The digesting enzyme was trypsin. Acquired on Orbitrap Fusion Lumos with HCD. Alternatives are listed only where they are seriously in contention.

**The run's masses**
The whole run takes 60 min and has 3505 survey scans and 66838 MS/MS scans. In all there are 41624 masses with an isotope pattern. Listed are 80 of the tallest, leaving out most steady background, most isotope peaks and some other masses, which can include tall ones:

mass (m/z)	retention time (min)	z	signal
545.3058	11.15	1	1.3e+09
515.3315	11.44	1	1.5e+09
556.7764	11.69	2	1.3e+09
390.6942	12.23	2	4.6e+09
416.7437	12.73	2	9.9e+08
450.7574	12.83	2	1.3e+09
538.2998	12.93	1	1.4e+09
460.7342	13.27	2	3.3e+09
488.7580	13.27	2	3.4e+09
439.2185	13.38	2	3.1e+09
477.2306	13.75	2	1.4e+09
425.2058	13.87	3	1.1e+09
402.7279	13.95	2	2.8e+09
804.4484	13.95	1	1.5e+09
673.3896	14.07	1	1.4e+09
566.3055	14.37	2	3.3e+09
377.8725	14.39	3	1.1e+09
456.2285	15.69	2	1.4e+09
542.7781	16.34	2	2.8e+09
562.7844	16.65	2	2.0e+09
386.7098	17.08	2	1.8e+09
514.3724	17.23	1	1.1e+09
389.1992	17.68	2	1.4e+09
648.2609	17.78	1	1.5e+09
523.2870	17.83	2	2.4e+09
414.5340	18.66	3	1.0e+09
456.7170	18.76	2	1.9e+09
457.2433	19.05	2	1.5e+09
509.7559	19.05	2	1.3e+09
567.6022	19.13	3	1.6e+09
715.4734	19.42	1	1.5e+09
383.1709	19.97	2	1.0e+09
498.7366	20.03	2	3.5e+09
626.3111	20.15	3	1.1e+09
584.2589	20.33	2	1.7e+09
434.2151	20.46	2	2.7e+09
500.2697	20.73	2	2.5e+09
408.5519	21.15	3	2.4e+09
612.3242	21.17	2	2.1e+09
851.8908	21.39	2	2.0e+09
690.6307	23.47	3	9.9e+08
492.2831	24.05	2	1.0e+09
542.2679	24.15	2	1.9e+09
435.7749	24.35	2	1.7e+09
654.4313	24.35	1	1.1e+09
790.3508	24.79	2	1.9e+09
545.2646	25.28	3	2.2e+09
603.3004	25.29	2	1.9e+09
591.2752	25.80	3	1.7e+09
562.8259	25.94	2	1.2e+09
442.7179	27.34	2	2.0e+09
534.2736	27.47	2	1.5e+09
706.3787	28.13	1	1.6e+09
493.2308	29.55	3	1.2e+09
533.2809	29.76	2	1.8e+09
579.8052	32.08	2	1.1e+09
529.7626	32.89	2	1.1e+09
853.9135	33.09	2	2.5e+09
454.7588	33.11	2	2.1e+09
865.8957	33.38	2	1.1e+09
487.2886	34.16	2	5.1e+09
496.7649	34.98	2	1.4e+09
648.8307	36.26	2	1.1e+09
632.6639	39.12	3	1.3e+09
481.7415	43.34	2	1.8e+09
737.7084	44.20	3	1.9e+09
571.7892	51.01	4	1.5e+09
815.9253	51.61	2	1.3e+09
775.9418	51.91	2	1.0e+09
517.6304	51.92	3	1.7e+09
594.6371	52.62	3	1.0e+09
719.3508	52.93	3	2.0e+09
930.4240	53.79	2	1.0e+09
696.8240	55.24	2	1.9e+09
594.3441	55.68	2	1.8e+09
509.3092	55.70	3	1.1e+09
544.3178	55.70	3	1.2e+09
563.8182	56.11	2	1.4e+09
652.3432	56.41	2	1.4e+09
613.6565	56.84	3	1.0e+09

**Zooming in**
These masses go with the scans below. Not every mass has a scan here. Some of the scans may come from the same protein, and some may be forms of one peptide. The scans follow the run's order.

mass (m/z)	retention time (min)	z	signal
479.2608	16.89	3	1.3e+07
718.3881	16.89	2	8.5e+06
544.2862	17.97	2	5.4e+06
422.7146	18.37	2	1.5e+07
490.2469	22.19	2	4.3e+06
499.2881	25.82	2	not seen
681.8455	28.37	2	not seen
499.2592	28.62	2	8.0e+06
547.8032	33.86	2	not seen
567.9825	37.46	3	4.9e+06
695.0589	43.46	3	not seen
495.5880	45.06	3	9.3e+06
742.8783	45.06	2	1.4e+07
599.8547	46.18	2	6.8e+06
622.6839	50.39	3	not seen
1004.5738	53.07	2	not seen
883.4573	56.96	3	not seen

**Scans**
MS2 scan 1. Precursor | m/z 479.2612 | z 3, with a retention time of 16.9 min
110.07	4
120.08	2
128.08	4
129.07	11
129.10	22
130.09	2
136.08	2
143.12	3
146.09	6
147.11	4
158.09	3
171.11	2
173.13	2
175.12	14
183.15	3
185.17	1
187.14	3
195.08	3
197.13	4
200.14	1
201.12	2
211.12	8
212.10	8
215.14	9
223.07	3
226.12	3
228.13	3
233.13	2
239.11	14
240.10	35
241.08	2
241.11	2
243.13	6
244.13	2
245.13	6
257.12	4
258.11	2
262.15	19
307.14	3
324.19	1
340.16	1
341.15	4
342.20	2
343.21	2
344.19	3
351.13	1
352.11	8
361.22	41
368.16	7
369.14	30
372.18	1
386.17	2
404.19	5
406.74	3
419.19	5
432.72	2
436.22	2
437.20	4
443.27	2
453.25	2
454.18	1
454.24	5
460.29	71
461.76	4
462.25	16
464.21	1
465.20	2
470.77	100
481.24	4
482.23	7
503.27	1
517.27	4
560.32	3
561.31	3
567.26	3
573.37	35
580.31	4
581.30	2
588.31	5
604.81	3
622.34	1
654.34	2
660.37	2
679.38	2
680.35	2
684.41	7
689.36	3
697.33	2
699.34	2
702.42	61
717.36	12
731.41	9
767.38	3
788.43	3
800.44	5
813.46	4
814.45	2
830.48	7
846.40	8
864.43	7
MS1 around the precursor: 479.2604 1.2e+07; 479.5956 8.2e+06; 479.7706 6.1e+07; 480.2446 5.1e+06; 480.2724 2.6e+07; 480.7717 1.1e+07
Fragment annotation: y1 at 147.11 | y2 at 307.14 | y3 at 454.18 | y4 at 567.26 | y5 at 680.35 | y6 at 767.38 | y7 at 864.43 | y7(2+) at 432.72 | y10(2+) at 604.81 | y11(2+) at 654.34 | y1-H2O at 129.10 | y1-NH3 at 130.09 | y4-CH4SO at 503.27 | y7-CH4SO at 800.44 | y11-CH4SO(2+) at 622.34
Candidate sequences: {"KVTDKPSLLM[Oxidation]C[Carbamidomethyl]K": "highly likely, 90%"}
Likely also present: QQEIVVSR [z=2] - y1 at 175.12 | b2 at 257.12 | y2 at 262.15 | y3 at 361.22 | b3 at 386.17 | y4 at 460.29 | y5 at 573.37 | y6 at 702.42 | y7 at 830.48

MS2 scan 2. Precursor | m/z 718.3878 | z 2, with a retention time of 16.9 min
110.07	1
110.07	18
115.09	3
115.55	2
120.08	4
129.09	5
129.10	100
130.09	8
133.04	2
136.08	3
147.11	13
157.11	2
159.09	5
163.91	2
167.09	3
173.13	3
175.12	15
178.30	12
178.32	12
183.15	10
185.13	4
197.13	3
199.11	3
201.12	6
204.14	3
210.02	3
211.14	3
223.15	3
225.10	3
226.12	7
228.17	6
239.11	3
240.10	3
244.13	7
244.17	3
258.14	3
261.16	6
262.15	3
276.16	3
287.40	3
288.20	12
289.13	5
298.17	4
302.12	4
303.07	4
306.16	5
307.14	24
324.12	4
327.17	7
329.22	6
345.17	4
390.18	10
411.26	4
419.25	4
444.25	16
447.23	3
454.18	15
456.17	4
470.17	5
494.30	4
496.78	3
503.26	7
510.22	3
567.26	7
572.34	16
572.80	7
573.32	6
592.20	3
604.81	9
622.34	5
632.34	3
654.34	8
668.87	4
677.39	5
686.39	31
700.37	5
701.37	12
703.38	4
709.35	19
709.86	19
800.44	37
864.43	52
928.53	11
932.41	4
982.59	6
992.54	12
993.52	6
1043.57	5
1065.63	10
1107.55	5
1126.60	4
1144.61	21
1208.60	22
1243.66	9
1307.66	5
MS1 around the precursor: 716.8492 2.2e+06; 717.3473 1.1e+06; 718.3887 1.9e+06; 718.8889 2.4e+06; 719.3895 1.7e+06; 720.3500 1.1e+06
The same neutral mass as scan 1, in a different charge state and at about the same time. Recurring here: that scan's y1, y2, y3, y4, y7, y10(2+) and y11(2+).
Fragment annotation: y1 at 147.11 | y2 at 307.14 | y3 at 454.18 | y4 at 567.26 | y7 at 864.43 | y8 at 992.54 | y8(2+) at 496.78 | y9 at 1107.55 | y10 at 1208.60 | y10(2+) at 604.81 | y11 at 1307.66 | y11(2+) at 654.34 | b2 at 228.17 | b3 at 329.22 | b4 at 444.25 | b5 at 572.34 | b9 at 982.59 | y1-H2O at 129.10 | y1-NH3 at 130.09 | y2-H2O at 289.13 | y3-CH4SO at 390.18 | y4-CH4SO at 503.26 | y6-CH4SO at 703.38 | y7-CH4SO at 800.44 | y8-CH4SO at 928.53 | y10-CH4SO(2+) at 572.80 | y11-CH4SO(2+) at 622.34 | b2-NH3 at 211.14 | b10-CH4SO at 1065.63 | p-CH4SO(2+) at 686.39 | p-NH3(2+) at 709.86 | int. PSL at 298.17 | int. PSLL at 411.26 | imm. C(cam) at 133.04
Candidate sequences: {"KVTDKPSLLM[Oxidation]C[Carbamidomethyl]K": "almost certain, 99%"}

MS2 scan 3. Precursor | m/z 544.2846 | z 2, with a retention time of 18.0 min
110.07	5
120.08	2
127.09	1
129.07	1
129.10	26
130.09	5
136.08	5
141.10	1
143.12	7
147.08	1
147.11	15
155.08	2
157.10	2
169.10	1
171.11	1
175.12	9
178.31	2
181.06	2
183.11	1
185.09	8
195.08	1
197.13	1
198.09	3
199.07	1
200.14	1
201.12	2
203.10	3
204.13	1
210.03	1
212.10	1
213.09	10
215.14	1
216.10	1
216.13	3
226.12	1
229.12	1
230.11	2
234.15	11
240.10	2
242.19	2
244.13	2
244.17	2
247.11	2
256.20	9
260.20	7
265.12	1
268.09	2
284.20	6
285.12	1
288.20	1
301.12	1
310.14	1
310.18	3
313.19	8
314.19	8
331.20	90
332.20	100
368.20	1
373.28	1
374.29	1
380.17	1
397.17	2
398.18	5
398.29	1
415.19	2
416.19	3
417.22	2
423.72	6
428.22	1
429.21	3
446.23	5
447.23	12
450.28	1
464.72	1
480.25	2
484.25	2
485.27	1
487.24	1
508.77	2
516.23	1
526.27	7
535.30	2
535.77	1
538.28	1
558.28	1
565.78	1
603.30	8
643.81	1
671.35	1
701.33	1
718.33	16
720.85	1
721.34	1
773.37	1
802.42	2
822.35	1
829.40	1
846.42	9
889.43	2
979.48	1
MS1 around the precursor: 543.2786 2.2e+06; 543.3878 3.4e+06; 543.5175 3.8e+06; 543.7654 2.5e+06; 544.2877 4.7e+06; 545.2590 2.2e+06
Fragment annotation: y1 at 175.12 | y3 at 417.22 | y4 at 603.30 | y5 at 718.33 | y6 at 846.42 | y6(2+) at 423.72 | y7(2+) at 480.25 | y8(2+) at 508.77 | b2 at 129.07 | b5 at 485.27 | b6 at 671.35 | y6-NH3 at 829.40 | p-NH3(2+) at 535.77
Candidate sequences: {"AGIKDWQNR": "highly likely, 90%"}

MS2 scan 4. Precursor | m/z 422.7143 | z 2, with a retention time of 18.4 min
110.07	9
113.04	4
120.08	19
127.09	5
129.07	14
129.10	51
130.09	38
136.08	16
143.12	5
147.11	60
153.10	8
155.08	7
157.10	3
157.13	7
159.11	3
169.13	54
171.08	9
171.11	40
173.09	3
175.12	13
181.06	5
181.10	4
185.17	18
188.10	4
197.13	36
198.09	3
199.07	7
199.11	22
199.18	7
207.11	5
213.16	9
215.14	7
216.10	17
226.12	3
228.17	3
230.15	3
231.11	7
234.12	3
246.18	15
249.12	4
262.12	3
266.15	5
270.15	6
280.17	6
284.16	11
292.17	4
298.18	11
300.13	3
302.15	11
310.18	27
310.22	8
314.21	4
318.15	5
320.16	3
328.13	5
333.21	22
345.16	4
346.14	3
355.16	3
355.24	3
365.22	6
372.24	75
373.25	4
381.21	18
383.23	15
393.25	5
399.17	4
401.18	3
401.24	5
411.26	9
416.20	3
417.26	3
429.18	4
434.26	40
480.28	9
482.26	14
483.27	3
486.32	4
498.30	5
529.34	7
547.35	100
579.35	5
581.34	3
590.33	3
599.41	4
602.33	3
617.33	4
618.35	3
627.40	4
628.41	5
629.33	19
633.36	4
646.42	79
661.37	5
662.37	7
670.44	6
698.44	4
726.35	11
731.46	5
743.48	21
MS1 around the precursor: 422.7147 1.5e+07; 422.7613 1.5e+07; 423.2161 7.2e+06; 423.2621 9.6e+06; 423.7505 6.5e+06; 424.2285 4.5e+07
Fragment annotation: y1 at 147.11 | y2 at 310.18 | y3 at 381.21 | y4 at 482.26 | y5 at 629.33 | b2 at 216.10 | y1-H2O at 129.10 | y1-NH3 at 130.09 | y2-H2O at 292.17 | y6-NH3 at 726.35 | b2-H2O at 198.09 | b2-NH3 at 199.07 | b3-H2O at 345.16 | b3-NH3 at 346.14 | a2 at 188.10 | int. FTA at 320.16 | imm. F at 120.08 | imm. Y at 136.08
Candidate sequences: {"TNFTAYK": "almost certain, 99%"}

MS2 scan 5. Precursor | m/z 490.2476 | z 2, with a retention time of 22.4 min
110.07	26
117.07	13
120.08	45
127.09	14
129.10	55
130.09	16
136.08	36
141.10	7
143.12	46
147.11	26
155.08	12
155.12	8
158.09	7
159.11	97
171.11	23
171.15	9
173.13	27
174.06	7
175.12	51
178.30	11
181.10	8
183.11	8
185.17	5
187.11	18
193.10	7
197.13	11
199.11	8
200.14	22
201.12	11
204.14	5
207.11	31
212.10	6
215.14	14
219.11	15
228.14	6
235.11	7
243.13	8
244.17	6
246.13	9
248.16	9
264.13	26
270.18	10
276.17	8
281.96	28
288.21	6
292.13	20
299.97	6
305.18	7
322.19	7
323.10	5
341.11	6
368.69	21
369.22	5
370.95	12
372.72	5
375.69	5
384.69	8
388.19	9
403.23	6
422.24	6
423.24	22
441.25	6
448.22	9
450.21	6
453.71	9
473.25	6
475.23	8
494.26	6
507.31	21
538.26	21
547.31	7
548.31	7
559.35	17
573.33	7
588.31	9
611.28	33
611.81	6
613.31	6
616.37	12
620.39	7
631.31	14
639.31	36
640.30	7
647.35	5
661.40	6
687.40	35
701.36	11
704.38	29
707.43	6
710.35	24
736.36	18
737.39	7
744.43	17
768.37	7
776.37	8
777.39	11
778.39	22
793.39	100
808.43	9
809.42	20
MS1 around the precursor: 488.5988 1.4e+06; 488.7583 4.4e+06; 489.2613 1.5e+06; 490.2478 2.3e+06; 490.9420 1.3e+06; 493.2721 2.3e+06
Fragment annotation: y1 at 175.12 | y2 at 276.17 | y3 at 423.24 | y4 at 538.26 | y5 at 639.31 | y6 at 736.36 | y6(2+) at 368.69 | y7 at 793.39 | b2 at 187.11 | y1-NH3 at 158.09 | y7-NH3 at 776.37 | y7-H2O(2+) at 388.19 | a2 at 159.11 | imm. F at 120.08
Candidate sequences: {"SVGPTDFTR": "almost certain, 99%"}

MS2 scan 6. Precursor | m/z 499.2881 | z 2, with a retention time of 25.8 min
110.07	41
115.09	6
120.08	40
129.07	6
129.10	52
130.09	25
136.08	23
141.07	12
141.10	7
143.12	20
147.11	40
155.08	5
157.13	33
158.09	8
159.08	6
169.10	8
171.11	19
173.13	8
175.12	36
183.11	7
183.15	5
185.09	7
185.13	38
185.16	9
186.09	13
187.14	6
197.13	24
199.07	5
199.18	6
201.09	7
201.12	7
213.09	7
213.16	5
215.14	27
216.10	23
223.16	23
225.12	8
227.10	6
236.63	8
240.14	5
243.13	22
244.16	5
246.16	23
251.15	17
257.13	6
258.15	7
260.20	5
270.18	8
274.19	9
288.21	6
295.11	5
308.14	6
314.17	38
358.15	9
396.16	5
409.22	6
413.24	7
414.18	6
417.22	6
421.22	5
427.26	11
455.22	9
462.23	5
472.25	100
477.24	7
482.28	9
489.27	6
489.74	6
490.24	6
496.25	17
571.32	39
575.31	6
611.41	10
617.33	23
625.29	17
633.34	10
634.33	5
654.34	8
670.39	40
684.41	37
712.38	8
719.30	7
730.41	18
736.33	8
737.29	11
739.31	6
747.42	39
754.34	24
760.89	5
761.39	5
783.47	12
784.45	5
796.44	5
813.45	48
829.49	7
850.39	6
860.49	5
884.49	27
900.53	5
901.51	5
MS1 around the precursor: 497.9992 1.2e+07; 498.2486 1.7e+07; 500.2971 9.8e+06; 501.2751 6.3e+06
Fragment annotation: y1 at 175.12 | y2 at 246.16 | y4 at 472.25 | y4(2+) at 236.63 | y5 at 571.32 | y6 at 684.41 | y7 at 813.45 | y8 at 884.49 | b2 at 185.13 | b3 at 314.17 | b4 at 427.26 | y1-NH3 at 158.09 | y4-NH3 at 455.22 | a2 at 157.13 | int. AELV at 413.24
Candidate sequences: {"LAELVPEAR": "almost certain, 99%"}

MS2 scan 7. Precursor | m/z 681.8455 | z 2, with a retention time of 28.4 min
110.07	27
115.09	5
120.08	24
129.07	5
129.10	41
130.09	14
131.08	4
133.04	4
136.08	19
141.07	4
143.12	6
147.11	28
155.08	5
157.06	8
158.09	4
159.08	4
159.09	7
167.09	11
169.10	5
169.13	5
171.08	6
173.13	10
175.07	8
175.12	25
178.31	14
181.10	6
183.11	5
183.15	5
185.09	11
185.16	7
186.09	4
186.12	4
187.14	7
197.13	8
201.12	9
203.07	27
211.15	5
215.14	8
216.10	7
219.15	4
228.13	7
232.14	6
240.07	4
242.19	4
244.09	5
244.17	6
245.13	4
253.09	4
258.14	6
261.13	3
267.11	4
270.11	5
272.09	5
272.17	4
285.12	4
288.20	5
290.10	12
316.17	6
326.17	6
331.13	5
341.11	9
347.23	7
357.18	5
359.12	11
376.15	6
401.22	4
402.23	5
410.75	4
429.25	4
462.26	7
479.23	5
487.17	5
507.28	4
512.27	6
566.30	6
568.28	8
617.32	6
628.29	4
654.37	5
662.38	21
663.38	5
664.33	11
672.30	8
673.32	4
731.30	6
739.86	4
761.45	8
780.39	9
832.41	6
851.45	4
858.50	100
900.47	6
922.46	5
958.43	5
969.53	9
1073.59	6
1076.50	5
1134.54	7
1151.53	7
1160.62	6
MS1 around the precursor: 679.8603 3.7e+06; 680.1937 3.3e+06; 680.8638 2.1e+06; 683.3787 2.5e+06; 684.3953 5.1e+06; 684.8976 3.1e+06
Fragment annotation: y1 at 147.11 | y3 at 347.23 | y4 at 462.26 | y6 at 662.38 | y7 at 761.45 | y8 at 858.50 | y10 at 1073.59 | y11 at 1160.62 | b2 at 203.07 | b3 at 290.10 | y1-H2O at 129.10 | y1-NH3 at 130.09 | y2-H2O at 242.19 | y9-NH3 at 969.53 | b3-H2O at 272.09 | b4-H2O at 359.12 | a2 at 175.07
Candidate sequences: {"SDSSQPVSIDSLK": "almost certain, 99%"}

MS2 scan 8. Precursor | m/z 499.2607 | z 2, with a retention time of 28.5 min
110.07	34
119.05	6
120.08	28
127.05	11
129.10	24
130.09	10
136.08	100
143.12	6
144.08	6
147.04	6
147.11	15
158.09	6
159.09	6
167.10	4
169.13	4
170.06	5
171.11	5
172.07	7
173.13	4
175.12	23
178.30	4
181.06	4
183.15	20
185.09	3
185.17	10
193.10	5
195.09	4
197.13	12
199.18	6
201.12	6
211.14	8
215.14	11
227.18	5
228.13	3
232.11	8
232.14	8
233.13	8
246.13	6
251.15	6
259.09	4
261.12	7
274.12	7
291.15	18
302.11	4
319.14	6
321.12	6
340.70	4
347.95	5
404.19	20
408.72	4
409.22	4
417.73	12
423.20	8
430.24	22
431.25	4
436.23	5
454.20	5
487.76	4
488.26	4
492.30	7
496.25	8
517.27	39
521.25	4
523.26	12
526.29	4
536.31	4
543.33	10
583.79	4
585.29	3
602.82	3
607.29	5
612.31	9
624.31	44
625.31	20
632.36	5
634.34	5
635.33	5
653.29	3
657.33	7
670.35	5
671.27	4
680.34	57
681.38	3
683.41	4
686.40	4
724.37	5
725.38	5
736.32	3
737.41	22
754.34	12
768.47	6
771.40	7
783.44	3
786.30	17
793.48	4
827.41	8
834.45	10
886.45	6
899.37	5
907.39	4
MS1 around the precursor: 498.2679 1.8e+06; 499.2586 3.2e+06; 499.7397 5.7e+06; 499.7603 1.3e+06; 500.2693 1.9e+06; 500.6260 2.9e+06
Fragment annotation: y1 at 175.12 | y2 at 232.14 | y4 at 436.23 | y5 at 523.26 | y6 at 624.31 | y8 at 834.45 | y8(2+) at 417.73 | b2 at 261.12 | y1-NH3 at 158.09 | y6-NH3 at 607.29 | y8-H2O(2+) at 408.72 | a2 at 233.13 | imm. F at 120.08 | imm. Y at 136.08
Candidate sequences: {"YPITSGFGR": "almost certain, 99%"}

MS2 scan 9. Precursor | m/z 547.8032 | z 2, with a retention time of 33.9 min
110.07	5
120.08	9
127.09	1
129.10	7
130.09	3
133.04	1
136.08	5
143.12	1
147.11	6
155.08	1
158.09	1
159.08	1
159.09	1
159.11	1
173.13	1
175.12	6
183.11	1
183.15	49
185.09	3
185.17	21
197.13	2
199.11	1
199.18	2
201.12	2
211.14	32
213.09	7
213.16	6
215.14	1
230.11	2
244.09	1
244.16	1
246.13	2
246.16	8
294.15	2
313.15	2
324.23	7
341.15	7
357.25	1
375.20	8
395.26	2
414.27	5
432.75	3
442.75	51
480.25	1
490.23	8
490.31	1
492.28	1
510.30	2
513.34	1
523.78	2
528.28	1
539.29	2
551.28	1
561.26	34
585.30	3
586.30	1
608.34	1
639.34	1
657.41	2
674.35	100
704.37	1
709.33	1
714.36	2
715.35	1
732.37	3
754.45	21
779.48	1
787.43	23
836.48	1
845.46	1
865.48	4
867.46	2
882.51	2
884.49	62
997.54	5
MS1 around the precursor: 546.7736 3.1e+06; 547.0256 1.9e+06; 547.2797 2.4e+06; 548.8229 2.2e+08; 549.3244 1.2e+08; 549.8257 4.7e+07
Fragment annotation: y1 at 147.11 | y3 at 357.25 | y4 at 414.27 | y5 at 513.34 | y8 at 754.45 | y9 at 882.51 | y10 at 997.54 | b2 at 213.09 | b3 at 341.15 | y1-H2O at 129.10 | y1-NH3 at 130.09 | y9-NH3 at 865.48 | y9-H2O(2+) at 432.75 | a2 at 185.09 | a3 at 313.15 | p-NH3(2+) at 539.29
Candidate sequences: {"PDQPGSVGPIK": "more likely than not, 80%", "other": "less likely, 20%"}

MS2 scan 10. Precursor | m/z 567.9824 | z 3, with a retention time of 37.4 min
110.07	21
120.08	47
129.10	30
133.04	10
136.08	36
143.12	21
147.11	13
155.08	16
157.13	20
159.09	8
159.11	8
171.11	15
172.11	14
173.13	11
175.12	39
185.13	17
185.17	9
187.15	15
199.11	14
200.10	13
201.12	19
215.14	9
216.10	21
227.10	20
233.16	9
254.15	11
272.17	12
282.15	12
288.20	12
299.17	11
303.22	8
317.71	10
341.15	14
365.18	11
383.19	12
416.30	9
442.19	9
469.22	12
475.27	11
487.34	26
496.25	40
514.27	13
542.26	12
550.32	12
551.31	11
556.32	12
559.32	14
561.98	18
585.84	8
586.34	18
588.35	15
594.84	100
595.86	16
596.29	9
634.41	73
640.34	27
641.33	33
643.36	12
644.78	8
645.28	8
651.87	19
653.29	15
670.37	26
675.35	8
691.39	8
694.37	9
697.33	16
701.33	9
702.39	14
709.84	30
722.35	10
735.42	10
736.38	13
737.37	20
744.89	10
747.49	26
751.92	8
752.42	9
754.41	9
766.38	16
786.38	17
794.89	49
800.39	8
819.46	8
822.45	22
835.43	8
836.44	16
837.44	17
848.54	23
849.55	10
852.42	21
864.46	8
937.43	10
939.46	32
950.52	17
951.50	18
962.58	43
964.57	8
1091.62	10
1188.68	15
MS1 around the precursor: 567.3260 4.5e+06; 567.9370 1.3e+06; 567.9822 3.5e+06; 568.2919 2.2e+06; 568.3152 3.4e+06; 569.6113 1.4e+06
Fragment annotation: y1 at 175.12 | y2 at 303.22 | y3 at 416.30 | y4 at 487.34 | y5 at 634.41 | y5(2+) at 317.71 | y6 at 747.49 | y7 at 848.54 | y8 at 962.58 | y9 at 1091.62 | y10 at 1188.68 | y10(2+) at 594.84 | y11(2+) at 651.87 | y12(2+) at 702.39 | y13(2+) at 751.92 | b2 at 200.10 | b3 at 299.17 | b5 at 514.27 | y10-H2O(2+) at 585.84 | b3-NH3 at 282.15 | b4-NH3 at 383.19 | b5-H2O at 496.25 | b7-H2O at 722.35 | a2 at 172.11 | p-H2O(3+) at 561.98 | int. NPQ[Deamidated] at 341.15 | imm. F at 120.08 | y13(2+) 13C at 752.42
Candidate sequences: {"QAVTNPQ[Deamidated]NTLFAIKR": "highly likely, 85%", "QAVTNPQN[Deamidated]TLFAIKR": "less likely, 10%"}
The peaks do not settle the modification site.

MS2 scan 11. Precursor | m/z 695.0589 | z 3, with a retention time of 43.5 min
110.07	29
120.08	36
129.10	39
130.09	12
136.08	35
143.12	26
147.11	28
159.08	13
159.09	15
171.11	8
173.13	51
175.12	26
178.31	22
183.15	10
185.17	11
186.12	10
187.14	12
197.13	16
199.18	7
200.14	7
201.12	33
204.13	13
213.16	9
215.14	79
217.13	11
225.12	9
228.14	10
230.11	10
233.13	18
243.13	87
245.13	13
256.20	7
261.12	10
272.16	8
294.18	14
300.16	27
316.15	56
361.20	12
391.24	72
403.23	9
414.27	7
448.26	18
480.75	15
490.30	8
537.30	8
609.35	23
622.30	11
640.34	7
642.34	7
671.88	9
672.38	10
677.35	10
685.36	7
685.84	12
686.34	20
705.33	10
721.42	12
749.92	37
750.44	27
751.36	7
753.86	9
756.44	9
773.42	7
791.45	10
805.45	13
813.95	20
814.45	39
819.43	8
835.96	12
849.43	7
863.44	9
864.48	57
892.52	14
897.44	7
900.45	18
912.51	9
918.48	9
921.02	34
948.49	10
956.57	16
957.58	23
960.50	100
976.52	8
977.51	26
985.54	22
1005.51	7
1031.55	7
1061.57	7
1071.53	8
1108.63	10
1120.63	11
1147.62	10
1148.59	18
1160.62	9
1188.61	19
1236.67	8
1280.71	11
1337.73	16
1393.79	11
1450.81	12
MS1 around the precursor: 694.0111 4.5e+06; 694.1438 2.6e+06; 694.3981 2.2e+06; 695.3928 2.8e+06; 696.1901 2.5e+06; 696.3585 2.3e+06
Fragment annotation: y1 at 147.11 | y2 at 294.18 | y3 at 391.24 | y4 at 490.30 | y12(2+) at 671.88 | y13(2+) at 721.42 | y14(2+) at 749.92 | y15(2+) at 813.95 | y16(2+) at 864.48 | y17(2+) at 921.02 | y18(2+) at 985.54 | b2 at 243.13 | b6 at 642.34 | b10 at 1071.53 | y1-H2O at 129.10 | y1-NH3 at 130.09 | y15-NH3(2+) at 805.45 | y17-NH3(2+) at 912.51 | y18-H2O(2+) at 976.52 | b2-H2O at 225.12 | a2 at 215.14 | imm. F at 120.08 | y12(2+) 13C at 672.38 | y15(2+) 13C at 814.45
Candidate sequences: {"IEITQGVD[Carbamidomethyl]SARPIGVVPFK": "more likely than not, 65%", "other": "less likely, 35%"}

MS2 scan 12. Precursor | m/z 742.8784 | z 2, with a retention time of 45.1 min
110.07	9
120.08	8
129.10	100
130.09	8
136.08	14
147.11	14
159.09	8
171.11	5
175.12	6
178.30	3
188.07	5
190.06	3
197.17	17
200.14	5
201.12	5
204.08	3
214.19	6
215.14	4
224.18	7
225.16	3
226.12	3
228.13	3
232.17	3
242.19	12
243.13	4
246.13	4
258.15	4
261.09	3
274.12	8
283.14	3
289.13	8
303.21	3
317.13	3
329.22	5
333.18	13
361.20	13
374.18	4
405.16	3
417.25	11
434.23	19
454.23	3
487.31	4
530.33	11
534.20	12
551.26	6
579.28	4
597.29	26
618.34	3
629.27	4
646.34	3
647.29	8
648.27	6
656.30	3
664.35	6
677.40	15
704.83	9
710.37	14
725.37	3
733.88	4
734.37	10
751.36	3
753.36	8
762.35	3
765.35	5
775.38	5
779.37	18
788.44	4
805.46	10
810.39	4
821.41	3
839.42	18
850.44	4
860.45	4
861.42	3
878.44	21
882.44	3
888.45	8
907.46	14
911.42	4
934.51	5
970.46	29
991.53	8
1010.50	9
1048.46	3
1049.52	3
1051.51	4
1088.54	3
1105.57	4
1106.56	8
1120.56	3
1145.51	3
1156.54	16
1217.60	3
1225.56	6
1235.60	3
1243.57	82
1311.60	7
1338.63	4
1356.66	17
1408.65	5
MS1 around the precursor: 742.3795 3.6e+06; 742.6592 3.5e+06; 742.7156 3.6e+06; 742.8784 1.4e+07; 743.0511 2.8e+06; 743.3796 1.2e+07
Fragment annotation: y1 at 147.11 | y3 at 333.18 | y4 at 434.23 | y5 at 597.29 | y6 at 710.37 | y7 at 839.42 | y8 at 970.46 | y9 at 1156.54 | y10 at 1243.57 | y11 at 1356.66 | b2 at 242.19 | b3 at 329.22 | b5 at 646.34 | b6 at 775.38 | b11 at 1338.63 | y1-H2O at 129.10 | y1-NH3 at 130.09 | y2-H2O at 258.15 | y5-H2O at 579.28 | y7-H2O at 821.41 | y10-H2O at 1225.56 | b2-H2O at 224.18 | b2-NH3 at 225.16 | a2 at 214.19 | a5 at 618.34 | p-H2O(2+) at 733.88 | p-NH3(2+) at 734.37 | int. IS at 201.12 | int. EI-CO at 215.14 | int. EI at 243.13 | int. SW-CO at 246.13 | int. ME at 261.09 | int. SW at 274.12 | int. MEI at 374.18 | int. SWM at 405.16 | int. SWME at 534.20 | imm. Y at 136.08 | imm. W at 159.09
Candidate sequences: {"KISWMEIYTGEK": "almost certain, 99%"}

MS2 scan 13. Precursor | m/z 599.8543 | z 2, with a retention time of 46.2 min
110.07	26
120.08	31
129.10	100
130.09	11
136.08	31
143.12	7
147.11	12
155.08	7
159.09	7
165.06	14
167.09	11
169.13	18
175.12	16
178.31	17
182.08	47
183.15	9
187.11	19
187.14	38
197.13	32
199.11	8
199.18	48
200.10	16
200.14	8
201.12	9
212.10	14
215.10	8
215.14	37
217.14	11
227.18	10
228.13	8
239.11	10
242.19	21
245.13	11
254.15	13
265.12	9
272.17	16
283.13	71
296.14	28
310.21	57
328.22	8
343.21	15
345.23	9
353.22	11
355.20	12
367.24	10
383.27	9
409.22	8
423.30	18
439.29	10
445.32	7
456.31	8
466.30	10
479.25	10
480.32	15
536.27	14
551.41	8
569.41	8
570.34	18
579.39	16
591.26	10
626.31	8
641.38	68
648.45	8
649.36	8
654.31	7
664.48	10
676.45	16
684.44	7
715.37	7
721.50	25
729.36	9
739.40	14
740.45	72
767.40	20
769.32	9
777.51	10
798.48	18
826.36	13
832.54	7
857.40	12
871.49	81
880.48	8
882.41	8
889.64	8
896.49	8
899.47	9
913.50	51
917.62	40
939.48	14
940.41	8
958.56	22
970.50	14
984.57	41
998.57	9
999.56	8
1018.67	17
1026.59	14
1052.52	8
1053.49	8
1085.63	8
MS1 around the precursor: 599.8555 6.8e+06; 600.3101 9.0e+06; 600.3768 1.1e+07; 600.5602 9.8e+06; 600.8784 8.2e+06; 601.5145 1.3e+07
Fragment annotation: y1 at 175.12 | y2 at 272.17 | y3 at 343.21 | y5 at 570.34 | y6 at 641.38 | y7 at 740.45 | y8 at 871.49 | y9 at 984.57 | y10 at 1085.63 | b2 at 215.14 | b3 at 328.22 | b2-H2O at 197.13 | b3-H2O at 310.21 | a2 at 187.14
Candidate sequences: {"LTIMVANLAPR": "almost certain, 99%"}

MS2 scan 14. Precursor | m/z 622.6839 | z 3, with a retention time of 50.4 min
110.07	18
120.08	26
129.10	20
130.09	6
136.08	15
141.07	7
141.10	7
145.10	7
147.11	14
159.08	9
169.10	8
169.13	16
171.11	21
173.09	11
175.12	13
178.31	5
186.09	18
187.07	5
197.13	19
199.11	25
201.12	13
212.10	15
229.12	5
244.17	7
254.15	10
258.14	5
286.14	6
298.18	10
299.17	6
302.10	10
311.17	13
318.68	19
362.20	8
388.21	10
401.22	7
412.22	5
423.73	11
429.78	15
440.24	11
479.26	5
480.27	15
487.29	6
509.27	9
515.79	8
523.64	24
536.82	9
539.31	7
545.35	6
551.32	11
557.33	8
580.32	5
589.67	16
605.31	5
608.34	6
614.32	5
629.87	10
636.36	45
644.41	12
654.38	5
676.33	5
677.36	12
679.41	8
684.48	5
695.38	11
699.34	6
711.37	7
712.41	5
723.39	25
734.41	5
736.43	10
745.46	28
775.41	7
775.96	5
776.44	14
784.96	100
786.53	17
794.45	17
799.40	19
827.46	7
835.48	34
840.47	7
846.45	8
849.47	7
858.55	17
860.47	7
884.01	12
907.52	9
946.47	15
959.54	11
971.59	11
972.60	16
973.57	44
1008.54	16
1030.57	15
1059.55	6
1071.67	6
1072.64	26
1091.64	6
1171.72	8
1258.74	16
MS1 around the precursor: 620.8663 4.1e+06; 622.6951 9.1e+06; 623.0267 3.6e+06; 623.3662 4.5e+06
Fragment annotation: y1 at 147.11 | y7 at 846.45 | y7(2+) at 423.73 | y8 at 959.54 | y8(2+) at 480.27 | y9 at 1030.57 | y9(2+) at 515.79 | b5 at 551.32 | b6 at 608.34 | b16(2+) at 860.47 | y1-H2O at 129.10 | y1-NH3 at 130.09 | y2-H2O at 258.14 | imm. H at 110.07
Candidate sequences: {"AKLTHGLDALEKLAQ[Deamidated]EK": "about even, 60%", "other": "about even, 40%"}

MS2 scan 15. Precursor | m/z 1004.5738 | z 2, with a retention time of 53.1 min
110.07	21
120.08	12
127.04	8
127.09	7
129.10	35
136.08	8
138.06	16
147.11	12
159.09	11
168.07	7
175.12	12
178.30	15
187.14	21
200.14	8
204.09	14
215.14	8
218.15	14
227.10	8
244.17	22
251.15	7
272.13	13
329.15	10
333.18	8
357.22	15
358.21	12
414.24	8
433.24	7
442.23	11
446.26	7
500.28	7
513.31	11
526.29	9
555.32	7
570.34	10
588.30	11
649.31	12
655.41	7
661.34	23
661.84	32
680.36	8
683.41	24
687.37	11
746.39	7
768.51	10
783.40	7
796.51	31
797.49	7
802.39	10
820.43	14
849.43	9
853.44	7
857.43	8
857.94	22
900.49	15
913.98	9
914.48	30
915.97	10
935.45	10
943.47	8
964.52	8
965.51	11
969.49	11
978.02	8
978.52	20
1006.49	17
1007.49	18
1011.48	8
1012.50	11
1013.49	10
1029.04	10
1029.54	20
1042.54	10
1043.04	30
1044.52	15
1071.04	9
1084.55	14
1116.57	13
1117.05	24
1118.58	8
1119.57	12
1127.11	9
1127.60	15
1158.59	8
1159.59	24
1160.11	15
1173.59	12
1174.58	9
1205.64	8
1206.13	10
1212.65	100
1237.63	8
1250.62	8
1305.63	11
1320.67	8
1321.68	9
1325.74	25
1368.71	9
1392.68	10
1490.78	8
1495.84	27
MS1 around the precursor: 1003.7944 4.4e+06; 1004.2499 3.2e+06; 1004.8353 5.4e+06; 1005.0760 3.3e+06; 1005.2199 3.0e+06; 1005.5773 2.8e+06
Fragment annotation: y1 at 147.11 | y2 at 244.17 | y3 at 358.21 | y5 at 588.30 | y6 at 687.37 | y7 at 802.39 | y11 at 1212.65 | y12 at 1325.74 | y14 at 1495.84 | b3 at 357.22 | b4 at 414.24 | b5 at 513.31 | b6 at 570.34 | b7 at 683.41 | b8 at 796.51 | y1-H2O at 129.10 | a7 at 655.41 | int. DGV at 272.13 | int. DGVG at 329.15 | int. PTVLD at 526.29
Candidate sequences: {"LKDGVGLLPTVLDVTENPK": "almost certain, 99%"}

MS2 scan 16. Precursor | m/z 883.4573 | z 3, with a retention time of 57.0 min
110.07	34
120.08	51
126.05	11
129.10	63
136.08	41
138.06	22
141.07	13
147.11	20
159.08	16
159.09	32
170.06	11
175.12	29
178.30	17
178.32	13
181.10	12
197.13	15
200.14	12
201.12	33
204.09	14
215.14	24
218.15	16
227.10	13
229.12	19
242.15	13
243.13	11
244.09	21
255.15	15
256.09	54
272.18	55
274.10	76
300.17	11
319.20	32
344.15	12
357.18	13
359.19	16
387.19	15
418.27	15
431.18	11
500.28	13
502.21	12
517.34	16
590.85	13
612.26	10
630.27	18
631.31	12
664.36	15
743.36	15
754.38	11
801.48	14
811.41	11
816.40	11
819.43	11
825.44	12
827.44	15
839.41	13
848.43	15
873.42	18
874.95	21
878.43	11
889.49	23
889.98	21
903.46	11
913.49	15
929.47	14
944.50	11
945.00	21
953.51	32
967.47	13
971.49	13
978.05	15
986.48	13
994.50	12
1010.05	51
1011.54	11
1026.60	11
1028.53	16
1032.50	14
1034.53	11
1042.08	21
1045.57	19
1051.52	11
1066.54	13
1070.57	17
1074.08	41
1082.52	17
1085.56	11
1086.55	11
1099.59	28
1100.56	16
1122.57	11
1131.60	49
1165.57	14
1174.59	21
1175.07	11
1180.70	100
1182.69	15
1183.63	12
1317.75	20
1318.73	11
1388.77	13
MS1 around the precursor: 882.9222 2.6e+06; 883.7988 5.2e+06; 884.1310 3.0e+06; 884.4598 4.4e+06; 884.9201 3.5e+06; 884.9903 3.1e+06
Fragment annotation: y1 at 147.11 | y2 at 218.15 | y3 at 319.20 | y4 at 418.27 | y5 at 517.34 | y12 at 1180.70 | y12(2+) at 590.85 | y13 at 1317.75 | y14 at 1388.77 | y17(2+) at 889.49 | y18(2+) at 953.51 | y19(2+) at 1010.05 | y20(2+) at 1045.57 | y21(2+) at 1074.08 | y22(2+) at 1131.60 | b2 at 159.08 | b3 at 274.10 | b4 at 387.19 | b5 at 502.21 | b7 at 630.27 | b8 at 743.36 | y1-H2O at 129.10 | y2-H2O at 200.14 | y2-NH3 at 201.12 | y18-H2O(2+) at 944.50 | y18-NH3(2+) at 945.00 | y19-CH4SO(2+) at 978.05 | y21-CH4SO(2+) at 1042.08 | y22-CH4SO(2+) at 1099.59 | b2-H2O at 141.07 | b3-H2O at 256.09 | b7-H2O at 612.26 | a4 at 359.19 | int. DL at 229.12 | int. LQ at 242.15 | int. DGA at 244.09 | int. DLD at 344.15 | int. LDGA at 357.18 | int. SDLD at 431.18 | imm. H at 110.07
Candidate sequences: {"ASDLDGALQEM[Oxidation]LAHPGPALLDVVTAK": "almost certain, 99%"}

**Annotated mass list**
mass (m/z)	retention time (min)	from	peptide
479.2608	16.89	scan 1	KVTDKPSLLM[Oxidation]C[Carbamidomethyl]K
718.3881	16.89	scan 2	KVTDKPSLLM[Oxidation]C[Carbamidomethyl]K
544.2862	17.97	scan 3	AGIKDWQNR
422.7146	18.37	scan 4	TNFTAYK
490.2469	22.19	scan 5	SVGPTDFTR
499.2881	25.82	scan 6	LAELVPEAR
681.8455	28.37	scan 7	SDSSQPVSIDSLK
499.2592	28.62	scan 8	YPITSGFGR
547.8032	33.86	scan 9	PDQPGSVGPIK (uncertain)
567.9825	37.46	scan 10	QAVTNPQ[Deamidated]NTLFAIKR (site uncertain)
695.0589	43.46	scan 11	IEITQGVD[Carbamidomethyl]SARPIGVVPFK (uncertain)
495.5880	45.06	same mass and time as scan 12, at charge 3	KISWMEIYTGEK
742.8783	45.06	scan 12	KISWMEIYTGEK
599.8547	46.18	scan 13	LTIMVANLAPR
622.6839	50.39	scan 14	AKLTHGLDALEKLAQ[Deamidated]EK (uncertain)
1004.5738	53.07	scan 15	LKDGVGLLPTVLDVTENPK
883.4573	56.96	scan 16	ASDLDGALQEM[Oxidation]LAHPGPALLDVVTAK